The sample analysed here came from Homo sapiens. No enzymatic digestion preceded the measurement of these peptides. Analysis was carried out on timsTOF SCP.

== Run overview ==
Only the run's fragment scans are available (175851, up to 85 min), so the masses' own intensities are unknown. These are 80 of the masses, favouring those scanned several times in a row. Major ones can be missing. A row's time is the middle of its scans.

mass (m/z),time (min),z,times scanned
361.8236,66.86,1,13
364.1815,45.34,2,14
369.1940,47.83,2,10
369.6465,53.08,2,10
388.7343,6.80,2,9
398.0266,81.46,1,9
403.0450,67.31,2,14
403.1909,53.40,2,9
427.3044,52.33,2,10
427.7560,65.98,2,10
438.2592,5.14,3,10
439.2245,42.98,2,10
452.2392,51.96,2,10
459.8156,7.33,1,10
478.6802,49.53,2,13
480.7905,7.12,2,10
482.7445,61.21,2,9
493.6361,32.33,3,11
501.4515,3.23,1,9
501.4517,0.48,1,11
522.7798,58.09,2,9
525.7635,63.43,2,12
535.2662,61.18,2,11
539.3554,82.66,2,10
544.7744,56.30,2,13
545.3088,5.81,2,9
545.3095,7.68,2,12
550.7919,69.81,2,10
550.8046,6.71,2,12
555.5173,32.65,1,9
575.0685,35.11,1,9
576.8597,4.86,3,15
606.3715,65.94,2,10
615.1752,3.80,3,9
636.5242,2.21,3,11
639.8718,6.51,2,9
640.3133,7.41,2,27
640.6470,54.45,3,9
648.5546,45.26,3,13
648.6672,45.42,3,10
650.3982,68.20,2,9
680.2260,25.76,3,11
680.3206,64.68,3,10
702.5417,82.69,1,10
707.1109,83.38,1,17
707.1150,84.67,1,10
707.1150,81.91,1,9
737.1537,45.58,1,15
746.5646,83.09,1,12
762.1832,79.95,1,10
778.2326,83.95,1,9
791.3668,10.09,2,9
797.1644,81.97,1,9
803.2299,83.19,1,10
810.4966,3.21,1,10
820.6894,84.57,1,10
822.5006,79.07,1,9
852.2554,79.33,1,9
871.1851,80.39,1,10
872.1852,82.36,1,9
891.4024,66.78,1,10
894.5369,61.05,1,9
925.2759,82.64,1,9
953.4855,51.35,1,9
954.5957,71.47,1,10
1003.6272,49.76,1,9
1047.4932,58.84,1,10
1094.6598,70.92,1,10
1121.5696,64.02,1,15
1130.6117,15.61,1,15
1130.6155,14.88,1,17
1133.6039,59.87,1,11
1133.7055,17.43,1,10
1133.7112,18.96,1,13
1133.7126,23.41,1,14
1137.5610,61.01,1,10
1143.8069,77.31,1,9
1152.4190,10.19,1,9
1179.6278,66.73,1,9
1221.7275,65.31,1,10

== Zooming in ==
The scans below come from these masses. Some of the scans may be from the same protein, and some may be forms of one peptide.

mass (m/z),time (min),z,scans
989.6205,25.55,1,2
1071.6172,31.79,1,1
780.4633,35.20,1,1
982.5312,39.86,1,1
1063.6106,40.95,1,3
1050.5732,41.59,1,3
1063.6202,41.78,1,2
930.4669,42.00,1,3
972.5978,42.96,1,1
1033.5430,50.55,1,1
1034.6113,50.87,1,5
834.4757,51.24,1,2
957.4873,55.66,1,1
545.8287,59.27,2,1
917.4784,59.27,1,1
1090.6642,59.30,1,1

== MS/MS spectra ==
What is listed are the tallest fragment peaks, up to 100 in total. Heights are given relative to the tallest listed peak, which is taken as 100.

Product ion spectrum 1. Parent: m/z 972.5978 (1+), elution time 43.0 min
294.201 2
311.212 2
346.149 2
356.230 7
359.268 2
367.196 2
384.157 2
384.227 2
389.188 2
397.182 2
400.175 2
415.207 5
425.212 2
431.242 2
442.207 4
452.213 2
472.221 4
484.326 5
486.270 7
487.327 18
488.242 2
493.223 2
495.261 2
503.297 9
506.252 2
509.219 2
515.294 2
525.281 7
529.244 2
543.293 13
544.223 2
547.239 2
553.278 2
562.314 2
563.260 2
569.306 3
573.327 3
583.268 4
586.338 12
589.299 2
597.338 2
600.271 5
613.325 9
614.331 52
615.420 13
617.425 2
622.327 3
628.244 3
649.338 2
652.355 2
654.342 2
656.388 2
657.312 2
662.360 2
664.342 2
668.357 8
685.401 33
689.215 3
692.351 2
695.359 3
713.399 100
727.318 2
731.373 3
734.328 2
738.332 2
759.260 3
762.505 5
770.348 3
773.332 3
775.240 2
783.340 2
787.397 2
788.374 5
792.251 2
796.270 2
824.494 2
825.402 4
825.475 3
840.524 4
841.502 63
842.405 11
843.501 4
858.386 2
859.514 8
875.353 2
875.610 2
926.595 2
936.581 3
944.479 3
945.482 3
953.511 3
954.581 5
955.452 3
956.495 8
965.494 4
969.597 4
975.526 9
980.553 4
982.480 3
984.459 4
Best hit: [-17.0265]-QVFKGAVKI
How sure: very strong
Source protein: Squalene synthase (FDFT1, P37268)
Ions assigned: [(356.230, "internal KGAV"), (359.268, "y3"), (486.270, "b4"), (487.327, "y5"), (515.294, "a5"), (525.281, "b5-H2O"), (543.293, "b5"), (586.338, "a6"), (614.331, "b6"), (615.420, "y6"), (685.401, "a7"), (713.399, "b7"), (762.505, "y7"), (841.502, "b8"), (954.581, "prec-H2O")]

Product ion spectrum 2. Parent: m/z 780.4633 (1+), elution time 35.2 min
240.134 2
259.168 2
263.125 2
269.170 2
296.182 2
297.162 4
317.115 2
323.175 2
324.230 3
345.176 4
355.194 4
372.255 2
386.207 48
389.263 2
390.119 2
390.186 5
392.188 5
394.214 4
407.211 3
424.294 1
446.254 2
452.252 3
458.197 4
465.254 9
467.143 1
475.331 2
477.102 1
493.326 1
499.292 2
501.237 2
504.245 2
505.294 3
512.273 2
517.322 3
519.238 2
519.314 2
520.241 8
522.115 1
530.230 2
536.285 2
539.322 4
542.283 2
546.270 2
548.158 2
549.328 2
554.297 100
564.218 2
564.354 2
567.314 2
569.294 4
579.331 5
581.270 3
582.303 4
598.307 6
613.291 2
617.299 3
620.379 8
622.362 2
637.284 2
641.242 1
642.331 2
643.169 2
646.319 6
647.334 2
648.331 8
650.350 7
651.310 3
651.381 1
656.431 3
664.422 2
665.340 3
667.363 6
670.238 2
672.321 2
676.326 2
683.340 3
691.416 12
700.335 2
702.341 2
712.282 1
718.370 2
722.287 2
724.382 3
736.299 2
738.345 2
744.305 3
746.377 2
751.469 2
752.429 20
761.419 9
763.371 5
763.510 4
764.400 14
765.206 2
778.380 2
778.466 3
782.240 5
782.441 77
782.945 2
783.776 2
Best hit: LLPAPGAAA
How sure: moderate
Close rivals: LLPPQAAA - very weak; LLPPGAAAA - very weak
Another sequence also explains some of the peaks.
Source protein: Tyrosine-protein kinase RYK (RYK, P34925), if the peptide is right
Ions assigned (top candidate): [(297.162, "internal APGA"), (323.175, "internal PAPG"), (324.230, "b3"), (386.207, "y5"), (394.214, "internal PAPGA"), (465.254, "internal PAPGAA"), (554.297, "y7"), (620.379, "b7"), (691.416, "b8")]

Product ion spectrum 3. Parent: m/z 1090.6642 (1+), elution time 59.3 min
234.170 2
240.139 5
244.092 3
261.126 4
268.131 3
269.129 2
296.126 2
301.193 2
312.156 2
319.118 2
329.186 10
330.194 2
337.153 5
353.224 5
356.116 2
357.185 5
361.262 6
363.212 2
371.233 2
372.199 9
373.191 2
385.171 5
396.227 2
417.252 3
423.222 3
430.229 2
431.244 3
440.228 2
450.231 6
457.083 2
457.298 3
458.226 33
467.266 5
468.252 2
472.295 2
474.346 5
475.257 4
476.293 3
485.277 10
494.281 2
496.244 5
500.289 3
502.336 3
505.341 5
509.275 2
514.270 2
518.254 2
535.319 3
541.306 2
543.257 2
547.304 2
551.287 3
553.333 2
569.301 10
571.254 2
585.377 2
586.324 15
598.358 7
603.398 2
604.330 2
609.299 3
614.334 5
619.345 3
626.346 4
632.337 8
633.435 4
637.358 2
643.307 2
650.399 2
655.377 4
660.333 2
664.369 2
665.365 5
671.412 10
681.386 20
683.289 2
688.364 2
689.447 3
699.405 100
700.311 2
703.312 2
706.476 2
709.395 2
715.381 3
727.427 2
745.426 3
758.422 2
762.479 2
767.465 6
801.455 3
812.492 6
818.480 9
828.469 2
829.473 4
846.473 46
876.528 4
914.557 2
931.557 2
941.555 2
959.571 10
Best hit: TLNEKLFLL
How sure: very strong
Source protein: Short transient receptor potential channel 1 (TRPC1, P48995)
Ions assigned: [(244.092, "internal NE"), (301.193, "a3"), (329.186, "b3"), (330.194, "b3 isotope"), (353.224, "internal EKL-H2O"), (371.233, "internal EKL"), (430.229, "a4"), (458.226, "b4"), (485.277, "internal LNEK"), (502.336, "internal KLFL"), (505.341, "y4"), (569.301, "b5-NH3"), (586.324, "b5"), (633.435, "y5"), (671.412, "a6"), (681.386, "b6-H2O"), (699.405, "b6"), (762.479, "y6"), (818.480, "a7"), (828.469, "b7-H2O"), (846.473, "b7"), (876.528, "y7"), (931.557, "a8"), (941.555, "b8-H2O"), (959.571, "b8")]

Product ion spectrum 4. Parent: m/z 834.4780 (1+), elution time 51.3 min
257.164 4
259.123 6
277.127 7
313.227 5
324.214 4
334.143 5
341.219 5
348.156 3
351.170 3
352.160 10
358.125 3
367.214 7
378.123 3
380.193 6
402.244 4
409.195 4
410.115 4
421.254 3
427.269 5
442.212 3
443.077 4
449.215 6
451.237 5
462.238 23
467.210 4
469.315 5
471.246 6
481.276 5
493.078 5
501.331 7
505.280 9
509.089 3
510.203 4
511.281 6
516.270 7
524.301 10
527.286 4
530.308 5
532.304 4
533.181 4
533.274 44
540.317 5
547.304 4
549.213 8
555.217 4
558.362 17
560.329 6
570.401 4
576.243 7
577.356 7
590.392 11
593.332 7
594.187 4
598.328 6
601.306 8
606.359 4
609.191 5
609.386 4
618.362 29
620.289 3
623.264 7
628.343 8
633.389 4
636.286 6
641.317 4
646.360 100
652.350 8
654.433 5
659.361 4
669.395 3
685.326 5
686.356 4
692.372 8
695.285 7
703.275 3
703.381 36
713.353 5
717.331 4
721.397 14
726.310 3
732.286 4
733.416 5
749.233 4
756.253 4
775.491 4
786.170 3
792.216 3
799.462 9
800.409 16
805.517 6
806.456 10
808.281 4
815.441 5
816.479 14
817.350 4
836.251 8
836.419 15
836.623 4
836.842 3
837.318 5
Best hit: FEGKALGL
How sure: strong
Source protein: Actin-related protein 8 (ACTR8, Q9H981)
Ions assigned: [(257.164, "internal GKA"), (313.227, "internal KAL"), (334.143, "b3"), (462.238, "b4"), (505.280, "a5"), (533.274, "b5"), (558.362, "y6"), (618.362, "a6"), (628.343, "b6-H2O"), (646.360, "b6"), (669.395, "y7-H2O"), (686.356, "b7-NH3"), (703.381, "b7"), (816.479, "prec-H2O")]

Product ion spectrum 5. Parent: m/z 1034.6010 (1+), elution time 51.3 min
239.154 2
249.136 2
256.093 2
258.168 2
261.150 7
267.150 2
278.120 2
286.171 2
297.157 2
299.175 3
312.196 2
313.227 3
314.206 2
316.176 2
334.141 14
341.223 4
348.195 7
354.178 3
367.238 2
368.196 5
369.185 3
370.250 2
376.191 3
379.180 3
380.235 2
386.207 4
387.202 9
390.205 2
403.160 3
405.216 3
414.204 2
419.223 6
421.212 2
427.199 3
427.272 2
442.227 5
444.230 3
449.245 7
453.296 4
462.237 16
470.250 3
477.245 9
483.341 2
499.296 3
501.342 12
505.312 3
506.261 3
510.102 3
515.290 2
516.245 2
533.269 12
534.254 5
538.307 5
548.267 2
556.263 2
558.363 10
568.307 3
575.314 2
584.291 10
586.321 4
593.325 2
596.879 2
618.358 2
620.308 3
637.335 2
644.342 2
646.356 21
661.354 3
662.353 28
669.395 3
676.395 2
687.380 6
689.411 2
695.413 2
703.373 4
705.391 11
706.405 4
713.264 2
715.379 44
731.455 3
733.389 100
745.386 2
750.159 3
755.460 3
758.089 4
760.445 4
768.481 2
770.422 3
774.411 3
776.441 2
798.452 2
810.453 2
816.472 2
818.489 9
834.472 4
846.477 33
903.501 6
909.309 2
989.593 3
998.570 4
Against scan 4, the neutral mass is about 200.12 Da heavier. Recurring here: scan 4's y6. Shifted by that mass: scan 4's b3 to 534.254 (b5 here), b4 to 662.353 (b6 here), b5 to 733.389 (b7 here), b6 to 846.477 (b8 here), b7 to 903.501 (b9 here).
Best hit: SLFEGKALGL
How sure: very strong
Source protein: Actin-related protein 8 (ACTR8, Q9H981)
Ions assigned: [(313.227, "internal KAL"), (334.141, "internal FEG"), (348.195, "b3"), (370.250, "internal GKAL"), (386.207, "internal EGKA"), (390.205, "internal LFE"), (449.245, "a4"), (462.237, "internal FEGK"), (477.245, "b4"), (501.342, "y5"), (506.261, "a5"), (516.245, "b5-H2O"), (534.254, "b5"), (558.363, "y6"), (644.342, "b6-H2O"), (662.353, "b6"), (669.395, "y7-H2O"), (705.391, "a7"), (706.405, "a7 isotope"), (715.379, "b7-H2O"), (733.389, "b7"), (816.472, "y8-H2O"), (818.489, "a8"), (834.472, "y8"), (846.477, "b8"), (903.501, "b9")]

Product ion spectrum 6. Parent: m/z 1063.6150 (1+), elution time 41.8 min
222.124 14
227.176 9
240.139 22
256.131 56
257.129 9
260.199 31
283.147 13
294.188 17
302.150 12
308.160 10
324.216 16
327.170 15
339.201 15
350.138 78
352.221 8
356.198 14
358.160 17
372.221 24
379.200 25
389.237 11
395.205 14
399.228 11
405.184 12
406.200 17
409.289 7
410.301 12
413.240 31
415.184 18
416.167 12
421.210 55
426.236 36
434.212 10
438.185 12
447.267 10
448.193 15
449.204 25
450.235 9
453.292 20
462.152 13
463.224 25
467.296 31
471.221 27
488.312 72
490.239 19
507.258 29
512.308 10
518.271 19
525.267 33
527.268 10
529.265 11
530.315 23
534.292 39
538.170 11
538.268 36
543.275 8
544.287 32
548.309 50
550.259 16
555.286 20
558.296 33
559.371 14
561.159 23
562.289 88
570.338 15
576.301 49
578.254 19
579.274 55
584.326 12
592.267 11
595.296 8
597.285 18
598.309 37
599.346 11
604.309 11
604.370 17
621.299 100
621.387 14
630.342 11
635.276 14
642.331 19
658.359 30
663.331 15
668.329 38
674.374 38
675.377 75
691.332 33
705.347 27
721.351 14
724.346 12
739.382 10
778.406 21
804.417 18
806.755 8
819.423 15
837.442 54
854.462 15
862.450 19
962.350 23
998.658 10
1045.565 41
Best hit: ILYGEVEKL
How sure: very strong
Source protein: Methionine adenosyltransferase 2 subunit beta (MAT2B, Q9NZL9)
Ions assigned: [(227.176, "b2"), (260.199, "y2"), (389.237, "y3"), (447.267, "b4"), (488.312, "y4"), (548.309, "a5"), (558.296, "b5-H2O"), (576.301, "b5"), (599.346, "y5-H2O"), (674.374, "y6"), (675.377, "b6"), (804.417, "b7"), (819.423, "y7-H2O"), (837.442, "y7")]

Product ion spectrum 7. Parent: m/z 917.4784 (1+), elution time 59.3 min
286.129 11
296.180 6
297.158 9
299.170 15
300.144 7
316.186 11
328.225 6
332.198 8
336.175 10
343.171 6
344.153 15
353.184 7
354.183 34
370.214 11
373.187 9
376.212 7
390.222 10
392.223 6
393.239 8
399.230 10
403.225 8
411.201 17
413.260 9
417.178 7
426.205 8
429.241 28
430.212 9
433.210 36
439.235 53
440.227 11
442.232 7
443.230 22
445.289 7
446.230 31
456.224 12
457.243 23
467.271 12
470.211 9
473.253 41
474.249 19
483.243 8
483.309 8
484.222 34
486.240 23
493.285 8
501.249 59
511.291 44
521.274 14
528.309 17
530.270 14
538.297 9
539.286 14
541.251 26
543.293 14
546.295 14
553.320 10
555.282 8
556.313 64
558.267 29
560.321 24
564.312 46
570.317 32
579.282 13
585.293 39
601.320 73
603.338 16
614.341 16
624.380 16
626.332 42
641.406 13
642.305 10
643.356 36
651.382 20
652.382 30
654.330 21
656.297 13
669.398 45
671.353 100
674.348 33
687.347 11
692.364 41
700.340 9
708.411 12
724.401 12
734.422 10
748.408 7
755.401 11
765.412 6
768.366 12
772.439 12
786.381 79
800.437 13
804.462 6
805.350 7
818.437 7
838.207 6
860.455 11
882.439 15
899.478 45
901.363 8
Best hit: GPAQFGLDL
How sure: very strong
Source protein: ER degradation-enhancing alpha-mannosidase-like protein 3 (EDEM3, Q9BZQ6)
Ions assigned: [(297.158, "internal PAQ"), (354.183, "b4"), (399.230, "y4-H2O"), (433.210, "internal FGLD"), (473.253, "a5"), (474.249, "a5 isotope"), (483.243, "b5-H2O"), (484.222, "b5-NH3"), (501.249, "b5"), (530.270, "a6"), (546.295, "y5-H2O"), (558.267, "b6"), (564.312, "y5"), (614.341, "internal PAQFGL"), (643.356, "a7"), (654.330, "b7-NH3"), (671.353, "b7"), (674.348, "y6-H2O"), (692.364, "y6"), (768.366, "b8-H2O"), (786.381, "b8"), (860.455, "y8")]

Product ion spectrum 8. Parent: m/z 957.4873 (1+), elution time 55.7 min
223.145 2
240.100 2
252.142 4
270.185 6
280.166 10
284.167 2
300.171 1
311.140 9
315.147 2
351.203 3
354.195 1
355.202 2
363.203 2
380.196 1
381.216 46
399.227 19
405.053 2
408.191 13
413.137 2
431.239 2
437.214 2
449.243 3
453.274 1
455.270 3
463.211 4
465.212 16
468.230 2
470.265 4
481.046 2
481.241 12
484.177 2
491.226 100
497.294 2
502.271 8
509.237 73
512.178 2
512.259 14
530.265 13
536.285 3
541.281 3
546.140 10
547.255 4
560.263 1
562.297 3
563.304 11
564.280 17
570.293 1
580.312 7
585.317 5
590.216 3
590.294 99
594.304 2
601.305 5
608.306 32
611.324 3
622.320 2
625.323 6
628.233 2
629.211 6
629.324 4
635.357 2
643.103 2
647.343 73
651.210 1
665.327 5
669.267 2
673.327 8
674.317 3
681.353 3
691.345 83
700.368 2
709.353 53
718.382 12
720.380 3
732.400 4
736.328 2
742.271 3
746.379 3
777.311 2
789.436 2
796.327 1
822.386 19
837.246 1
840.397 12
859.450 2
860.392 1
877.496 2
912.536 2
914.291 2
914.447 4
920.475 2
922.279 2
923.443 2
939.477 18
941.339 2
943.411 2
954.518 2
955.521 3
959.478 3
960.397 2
Best hit: [-17.0265]-QQAPTVTMV
How sure: very strong
Source protein: Forkhead box protein K1 (FOXK1, P85037)
Ions assigned: [(240.100, "b2"), (311.140, "b3"), (380.196, "a4"), (399.227, "internal PTVT"), (408.191, "b4"), (431.239, "y4-H2O"), (449.243, "y4"), (481.241, "a5"), (491.226, "b5-H2O"), (509.237, "b5"), (530.265, "internal PTVTM"), (580.312, "a6"), (590.294, "b6-H2O"), (608.306, "b6"), (629.324, "y6-H2O"), (647.343, "y6"), (681.353, "a7"), (691.345, "b7-H2O"), (700.368, "y7-H2O"), (709.353, "b7"), (718.382, "y7"), (822.386, "b8-H2O"), (840.397, "b8"), (939.477, "prec-H2O")]

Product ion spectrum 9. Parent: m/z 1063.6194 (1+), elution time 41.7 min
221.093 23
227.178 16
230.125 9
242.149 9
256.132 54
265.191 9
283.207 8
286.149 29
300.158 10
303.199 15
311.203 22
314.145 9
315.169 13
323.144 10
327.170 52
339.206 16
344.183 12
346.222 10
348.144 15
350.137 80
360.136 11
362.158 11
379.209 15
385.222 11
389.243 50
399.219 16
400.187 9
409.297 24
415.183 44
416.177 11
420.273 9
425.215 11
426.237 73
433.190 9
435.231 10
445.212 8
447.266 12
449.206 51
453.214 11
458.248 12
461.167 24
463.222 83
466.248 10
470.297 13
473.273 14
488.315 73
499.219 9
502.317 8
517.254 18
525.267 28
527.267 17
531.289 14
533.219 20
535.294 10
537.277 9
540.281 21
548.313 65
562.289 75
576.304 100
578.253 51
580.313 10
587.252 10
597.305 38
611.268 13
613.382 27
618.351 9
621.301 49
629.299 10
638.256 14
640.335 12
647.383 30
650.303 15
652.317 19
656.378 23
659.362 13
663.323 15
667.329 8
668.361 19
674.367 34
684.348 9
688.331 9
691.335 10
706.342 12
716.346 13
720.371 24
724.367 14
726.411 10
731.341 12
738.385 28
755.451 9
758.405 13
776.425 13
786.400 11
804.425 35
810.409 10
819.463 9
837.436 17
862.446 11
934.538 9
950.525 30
The same precursor as scan 6 and at about the same time. The peaks in common include that scan's b2, b4, b5, b7, y3, y4, y6 and y7.
Best hit: ILYGEVEKL
How sure: very strong
Source protein: Methionine adenosyltransferase 2 subunit beta (MAT2B, Q9NZL9)
Ions assigned: [(227.178, "b2"), (389.243, "y3"), (447.266, "b4"), (470.297, "y4-H2O"), (488.315, "y4"), (548.313, "a5"), (576.304, "b5"), (656.378, "y6-H2O"), (674.367, "y6"), (776.425, "a7"), (786.400, "b7-H2O"), (804.425, "b7"), (837.436, "y7"), (950.525, "y8")]

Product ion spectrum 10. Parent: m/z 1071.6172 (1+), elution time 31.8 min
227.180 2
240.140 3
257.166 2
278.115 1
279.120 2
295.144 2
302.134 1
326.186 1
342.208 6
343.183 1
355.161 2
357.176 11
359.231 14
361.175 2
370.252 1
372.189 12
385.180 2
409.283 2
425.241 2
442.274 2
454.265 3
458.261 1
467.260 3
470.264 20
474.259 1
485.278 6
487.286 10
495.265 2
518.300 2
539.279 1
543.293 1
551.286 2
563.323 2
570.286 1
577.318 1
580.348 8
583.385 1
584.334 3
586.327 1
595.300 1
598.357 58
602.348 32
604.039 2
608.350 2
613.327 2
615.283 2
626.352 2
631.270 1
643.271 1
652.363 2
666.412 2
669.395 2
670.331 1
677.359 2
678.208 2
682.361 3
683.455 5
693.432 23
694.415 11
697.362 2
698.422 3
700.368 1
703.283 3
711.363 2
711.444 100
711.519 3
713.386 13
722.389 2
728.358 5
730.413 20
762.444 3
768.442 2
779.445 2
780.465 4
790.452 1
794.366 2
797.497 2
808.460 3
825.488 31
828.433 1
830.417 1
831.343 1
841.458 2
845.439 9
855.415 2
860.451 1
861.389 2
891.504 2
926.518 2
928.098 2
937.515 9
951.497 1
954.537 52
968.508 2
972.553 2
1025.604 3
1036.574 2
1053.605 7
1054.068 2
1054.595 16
Best hit: ILDQKINEV
How sure: very strong
Source protein: Ornithine decarboxylase (ODC1, P11926)
Ions assigned: [(227.180, "b2"), (257.166, "internal QK"), (342.208, "b3"), (357.176, "internal LDQ"), (361.175, "y3"), (370.252, "internal QKI"), (372.189, "internal DQK"), (442.274, "a4"), (470.264, "b4"), (474.259, "y4"), (485.278, "internal LDQK"), (580.348, "b5-H2O"), (584.334, "y5-H2O"), (598.357, "b5"), (602.348, "y5"), (683.455, "a6"), (693.432, "b6-H2O"), (694.415, "b6-NH3"), (711.444, "b6"), (713.386, "y6-NH3"), (730.413, "y6"), (797.497, "a7"), (808.460, "b7-NH3"), (825.488, "b7"), (845.439, "y7"), (937.515, "b8-NH3"), (954.537, "b8"), (1053.605, "prec-H2O"), (1054.595, "prec-NH3")]

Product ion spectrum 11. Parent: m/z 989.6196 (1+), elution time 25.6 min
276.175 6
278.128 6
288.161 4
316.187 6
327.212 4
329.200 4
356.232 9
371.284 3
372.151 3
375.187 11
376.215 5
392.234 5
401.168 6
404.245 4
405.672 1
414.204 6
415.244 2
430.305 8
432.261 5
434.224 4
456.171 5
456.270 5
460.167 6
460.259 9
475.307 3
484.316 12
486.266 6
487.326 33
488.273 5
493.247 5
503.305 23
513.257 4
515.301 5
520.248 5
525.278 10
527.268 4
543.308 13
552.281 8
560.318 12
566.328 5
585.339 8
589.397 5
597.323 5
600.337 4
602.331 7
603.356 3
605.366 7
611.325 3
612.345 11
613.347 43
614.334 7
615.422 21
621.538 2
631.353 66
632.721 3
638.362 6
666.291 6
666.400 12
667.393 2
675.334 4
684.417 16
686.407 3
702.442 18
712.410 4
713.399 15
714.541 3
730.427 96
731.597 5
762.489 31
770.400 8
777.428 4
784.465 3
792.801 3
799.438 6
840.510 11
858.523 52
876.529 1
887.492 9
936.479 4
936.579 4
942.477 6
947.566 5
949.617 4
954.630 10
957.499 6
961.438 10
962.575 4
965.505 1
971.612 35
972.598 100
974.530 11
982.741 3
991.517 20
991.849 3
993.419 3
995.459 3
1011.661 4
Relative to scan 1, this peptide measures about 17.02 Da heavier. The peaks in common include that scan's y5, y6 and y7. Moved by the same mass: scan 1's b5 to 560.318, b6 to 631.353, b7 to 730.427, b8 to 858.523.
Best hit: QVFKGAVKI
How sure: very strong
Source protein: Squalene synthase (FDFT1, P37268)
Ions assigned: [(276.175, "internal FK"), (356.232, "internal KGAV"), (430.305, "y4"), (432.261, "internal VFKG"), (475.307, "a4"), (487.326, "y5"), (503.305, "b4"), (560.318, "b5"), (603.356, "a6"), (613.347, "b6-H2O"), (614.334, "b6-NH3"), (615.422, "y6"), (631.353, "b6"), (702.442, "a7"), (712.410, "b7-H2O"), (713.399, "b7-NH3"), (730.427, "b7"), (762.489, "y7"), (840.510, "b8-H2O"), (858.523, "b8"), (971.612, "prec-H2O"), (972.598, "prec-NH3")]

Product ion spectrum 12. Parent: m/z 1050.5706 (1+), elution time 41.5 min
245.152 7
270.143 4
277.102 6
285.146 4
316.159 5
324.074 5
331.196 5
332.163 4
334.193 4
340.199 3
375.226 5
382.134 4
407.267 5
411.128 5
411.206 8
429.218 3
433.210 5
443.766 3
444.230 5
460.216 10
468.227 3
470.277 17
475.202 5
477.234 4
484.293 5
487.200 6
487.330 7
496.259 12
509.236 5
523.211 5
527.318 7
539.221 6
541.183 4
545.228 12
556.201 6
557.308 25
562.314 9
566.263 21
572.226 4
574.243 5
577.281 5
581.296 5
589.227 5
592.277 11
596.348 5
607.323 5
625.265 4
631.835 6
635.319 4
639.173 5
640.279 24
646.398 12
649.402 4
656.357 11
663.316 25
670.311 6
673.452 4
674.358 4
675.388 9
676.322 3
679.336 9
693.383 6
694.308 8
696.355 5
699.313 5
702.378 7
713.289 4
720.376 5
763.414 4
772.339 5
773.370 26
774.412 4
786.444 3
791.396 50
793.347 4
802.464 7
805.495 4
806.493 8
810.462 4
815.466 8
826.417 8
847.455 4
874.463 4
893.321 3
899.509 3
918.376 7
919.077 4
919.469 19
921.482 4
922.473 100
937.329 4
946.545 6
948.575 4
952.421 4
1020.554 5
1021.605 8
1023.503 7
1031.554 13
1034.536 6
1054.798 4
Best hit: KPPFSYAQL
How sure: very strong
Source protein: Forkhead box protein K1 (FOXK1, P85037)
Ions assigned: [(331.196, "y3"), (332.163, "internal PFS"), (429.218, "internal PPFS"), (470.277, "b4"), (477.234, "y4-NH3"), (557.308, "b5"), (566.263, "internal PFSYA"), (581.296, "y5"), (592.277, "internal PPFSY"), (663.316, "internal PPFSYA"), (702.378, "b6-H2O"), (720.376, "b6"), (763.414, "a7"), (791.396, "b7"), (919.469, "b8"), (922.473, "y8")]

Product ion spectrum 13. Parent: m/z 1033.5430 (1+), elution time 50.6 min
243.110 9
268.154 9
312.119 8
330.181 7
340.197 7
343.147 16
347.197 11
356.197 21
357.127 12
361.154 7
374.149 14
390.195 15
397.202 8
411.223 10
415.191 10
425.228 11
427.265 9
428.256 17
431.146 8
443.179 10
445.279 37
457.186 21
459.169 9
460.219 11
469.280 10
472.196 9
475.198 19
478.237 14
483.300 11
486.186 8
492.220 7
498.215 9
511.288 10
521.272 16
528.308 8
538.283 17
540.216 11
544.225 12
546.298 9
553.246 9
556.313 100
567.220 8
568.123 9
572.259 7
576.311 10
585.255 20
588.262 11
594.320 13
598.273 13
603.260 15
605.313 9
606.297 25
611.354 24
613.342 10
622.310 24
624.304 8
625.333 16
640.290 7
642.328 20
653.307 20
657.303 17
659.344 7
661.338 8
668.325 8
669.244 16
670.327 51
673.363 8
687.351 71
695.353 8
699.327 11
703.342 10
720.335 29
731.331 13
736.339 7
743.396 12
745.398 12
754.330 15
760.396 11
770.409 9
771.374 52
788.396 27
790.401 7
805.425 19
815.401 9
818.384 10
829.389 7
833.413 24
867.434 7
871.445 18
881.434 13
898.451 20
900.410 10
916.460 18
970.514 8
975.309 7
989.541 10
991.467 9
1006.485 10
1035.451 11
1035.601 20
Best hit: SLINQMTQV
How sure: very strong
Source protein: Inositol polyphosphate-4-phosphatase type I A (INPP4A, Q96PE3)
Ions assigned: [(343.147, "internal QMT-H2O"), (347.197, "y3"), (356.197, "internal INQ"), (361.154, "internal QMT"), (374.149, "internal NQM"), (411.223, "b4-NH3"), (428.256, "b4"), (460.219, "y4-H2O"), (469.280, "internal LINQ"), (475.198, "internal NQMT"), (478.237, "y4"), (556.313, "b5"), (606.297, "y5"), (670.327, "b6-NH3"), (687.351, "b6"), (720.335, "y6"), (760.396, "a7"), (770.409, "b7-H2O"), (771.374, "b7-NH3"), (788.396, "b7"), (815.401, "y7-H2O"), (833.413, "y7"), (898.451, "b8-H2O"), (916.460, "b8")]

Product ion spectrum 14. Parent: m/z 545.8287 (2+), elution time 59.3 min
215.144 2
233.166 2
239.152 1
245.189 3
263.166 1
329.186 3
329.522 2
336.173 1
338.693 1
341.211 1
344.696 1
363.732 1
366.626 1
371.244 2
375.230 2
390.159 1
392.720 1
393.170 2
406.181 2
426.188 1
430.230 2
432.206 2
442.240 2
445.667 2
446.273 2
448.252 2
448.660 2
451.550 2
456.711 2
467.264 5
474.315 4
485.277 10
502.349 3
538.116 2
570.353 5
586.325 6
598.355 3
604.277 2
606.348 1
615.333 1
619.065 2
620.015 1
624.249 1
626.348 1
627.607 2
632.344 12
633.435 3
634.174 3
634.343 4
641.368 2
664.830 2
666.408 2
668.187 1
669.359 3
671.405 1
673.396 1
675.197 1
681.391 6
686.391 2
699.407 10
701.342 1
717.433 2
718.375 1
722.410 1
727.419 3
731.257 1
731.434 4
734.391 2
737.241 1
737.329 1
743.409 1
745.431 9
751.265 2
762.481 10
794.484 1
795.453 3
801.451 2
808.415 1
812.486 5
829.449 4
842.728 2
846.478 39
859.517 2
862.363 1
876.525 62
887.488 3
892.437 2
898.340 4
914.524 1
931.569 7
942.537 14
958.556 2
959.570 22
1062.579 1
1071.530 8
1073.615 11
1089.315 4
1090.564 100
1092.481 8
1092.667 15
The same neutral mass as scan 3, in a different charge state and at about the same time. Recurring here: scan 3's b3, b5, b6, b7, b8, y5, y6 and y7.
Best hit: TLNEKLFLL
How sure: very strong
Source protein: Short transient receptor potential channel 1 (TRPC1, P48995)
Ions assigned: [(215.144, "b2"), (245.189, "y2"), (329.186, "b3"), (341.211, "b6-H2O 2+"), (485.277, "internal LNEK"), (502.349, "internal KLFL"), (586.325, "b5"), (633.435, "y5"), (671.405, "a6"), (681.391, "b6-H2O"), (699.407, "b6"), (762.481, "y6"), (829.449, "b7-NH3"), (846.478, "b7"), (859.517, "y7-NH3"), (876.525, "y7"), (931.569, "a8"), (942.537, "b8-NH3"), (959.570, "b8")]

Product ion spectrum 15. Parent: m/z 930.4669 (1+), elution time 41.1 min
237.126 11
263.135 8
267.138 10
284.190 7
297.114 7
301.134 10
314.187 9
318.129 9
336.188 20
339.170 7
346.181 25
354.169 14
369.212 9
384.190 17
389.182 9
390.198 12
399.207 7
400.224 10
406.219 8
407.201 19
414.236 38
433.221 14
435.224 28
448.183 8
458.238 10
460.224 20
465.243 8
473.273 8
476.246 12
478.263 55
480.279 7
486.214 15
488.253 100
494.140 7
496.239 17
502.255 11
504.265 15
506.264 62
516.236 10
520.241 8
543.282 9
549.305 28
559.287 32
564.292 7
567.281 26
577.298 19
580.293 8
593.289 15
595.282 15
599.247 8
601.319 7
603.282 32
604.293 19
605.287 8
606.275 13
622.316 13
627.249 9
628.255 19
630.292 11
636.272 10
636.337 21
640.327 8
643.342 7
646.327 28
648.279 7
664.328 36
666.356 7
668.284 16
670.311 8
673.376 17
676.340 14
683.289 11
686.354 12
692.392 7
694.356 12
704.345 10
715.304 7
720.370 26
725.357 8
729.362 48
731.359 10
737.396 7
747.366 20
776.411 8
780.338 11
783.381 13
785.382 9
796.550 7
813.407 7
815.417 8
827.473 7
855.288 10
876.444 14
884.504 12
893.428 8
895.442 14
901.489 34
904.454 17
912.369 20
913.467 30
Best hit: YTVAAASTF
How sure: very strong
Source protein: Ornithine decarboxylase (ODC1, P11926)
Ions assigned: [(237.126, "a2"), (267.138, "y2"), (336.188, "a3"), (354.169, "y3"), (407.201, "y4-H2O"), (435.224, "b4"), (478.263, "a5"), (488.253, "b5-H2O"), (496.239, "y5"), (506.264, "b5"), (549.305, "a6"), (559.287, "b6-H2O"), (567.281, "y6"), (577.298, "b6"), (636.337, "a7"), (646.327, "b7-H2O"), (664.328, "b7"), (666.356, "y7"), (747.366, "b8-H2O"), (913.467, "prec-NH3")]

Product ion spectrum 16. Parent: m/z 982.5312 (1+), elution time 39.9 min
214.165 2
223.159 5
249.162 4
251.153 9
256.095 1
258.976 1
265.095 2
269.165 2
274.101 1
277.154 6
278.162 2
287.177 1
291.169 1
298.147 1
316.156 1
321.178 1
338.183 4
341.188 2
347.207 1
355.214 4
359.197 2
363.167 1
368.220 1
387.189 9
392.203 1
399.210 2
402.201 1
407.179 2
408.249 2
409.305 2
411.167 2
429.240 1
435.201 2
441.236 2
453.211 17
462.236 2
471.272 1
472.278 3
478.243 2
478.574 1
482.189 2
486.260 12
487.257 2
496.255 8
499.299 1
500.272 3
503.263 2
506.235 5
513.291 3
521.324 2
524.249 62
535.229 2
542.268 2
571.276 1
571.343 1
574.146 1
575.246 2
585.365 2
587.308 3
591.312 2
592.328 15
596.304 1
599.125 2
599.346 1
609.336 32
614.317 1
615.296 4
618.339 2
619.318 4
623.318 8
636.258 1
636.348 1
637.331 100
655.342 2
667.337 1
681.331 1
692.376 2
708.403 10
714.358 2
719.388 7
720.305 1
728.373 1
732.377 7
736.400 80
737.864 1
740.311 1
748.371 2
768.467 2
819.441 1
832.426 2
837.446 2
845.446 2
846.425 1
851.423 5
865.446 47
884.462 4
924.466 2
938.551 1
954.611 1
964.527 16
Best hit: HLSDAIVEV
How sure: very strong
Source protein: Late secretory pathway protein AVL9 homolog (AVL9, Q8NBF6)
Ions assigned: [(223.159, "a2"), (251.153, "b2"), (256.095, "internal SDA-H2O"), (274.101, "internal SDA"), (316.156, "internal LSD"), (338.183, "b3"), (387.189, "internal LSDA"), (435.201, "b4-H2O"), (453.211, "b4"), (496.255, "a5"), (506.235, "b5-H2O"), (524.249, "b5"), (609.336, "a6"), (619.318, "b6-H2O"), (637.331, "b6"), (708.403, "a7"), (714.358, "y7-H2O"), (732.377, "y7"), (736.400, "b7"), (837.446, "a8"), (865.446, "b8"), (964.527, "prec-H2O")]

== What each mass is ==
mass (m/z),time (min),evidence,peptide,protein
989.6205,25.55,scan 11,QVFKGAVKI,FDFT1
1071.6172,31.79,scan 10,ILDQKINEV,ODC1
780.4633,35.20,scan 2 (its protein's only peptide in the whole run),LLPAPGAAA (uncertain),"RYK, if the peptide is right (rests on one peptide)"
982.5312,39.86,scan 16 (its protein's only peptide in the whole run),HLSDAIVEV,AVL9 (rests on one peptide)
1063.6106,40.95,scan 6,ILYGEVEKL,MAT2B
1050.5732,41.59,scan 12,KPPFSYAQL,FOXK1
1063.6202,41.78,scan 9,ILYGEVEKL,MAT2B
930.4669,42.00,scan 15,YTVAAASTF,ODC1
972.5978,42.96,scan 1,[-17.0265]-QVFKGAVKI,FDFT1
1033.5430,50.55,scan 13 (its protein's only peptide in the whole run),SLINQMTQV,INPP4A (rests on one peptide)
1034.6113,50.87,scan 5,SLFEGKALGL,ACTR8
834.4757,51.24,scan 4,FEGKALGL,ACTR8
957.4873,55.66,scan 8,[-17.0265]-QQAPTVTMV,FOXK1
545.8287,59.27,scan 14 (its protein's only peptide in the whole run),TLNEKLFLL,TRPC1 (rests on one peptide)
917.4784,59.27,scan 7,GPAQFGLDL,EDEM3
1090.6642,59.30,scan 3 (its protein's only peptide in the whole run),TLNEKLFLL,TRPC1 (rests on one peptide)

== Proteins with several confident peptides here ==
- Scans 4 and 5: 2 peptides of Actin-related protein 8 (ACTR8, Q9H981). These scans cover residues 502-511 of its 624 residues.
- Scans 8 and 12: 2 peptides of Forkhead box protein K1 (FOXK1, P85037). These scans cover residues 305-313 and 517-525 of its 733 residues.
- Scans 10 and 15: 2 peptides of Ornithine decarboxylase (ODC1, P11926). These scans cover residues 23-31 and 389-397 of its 461 residues.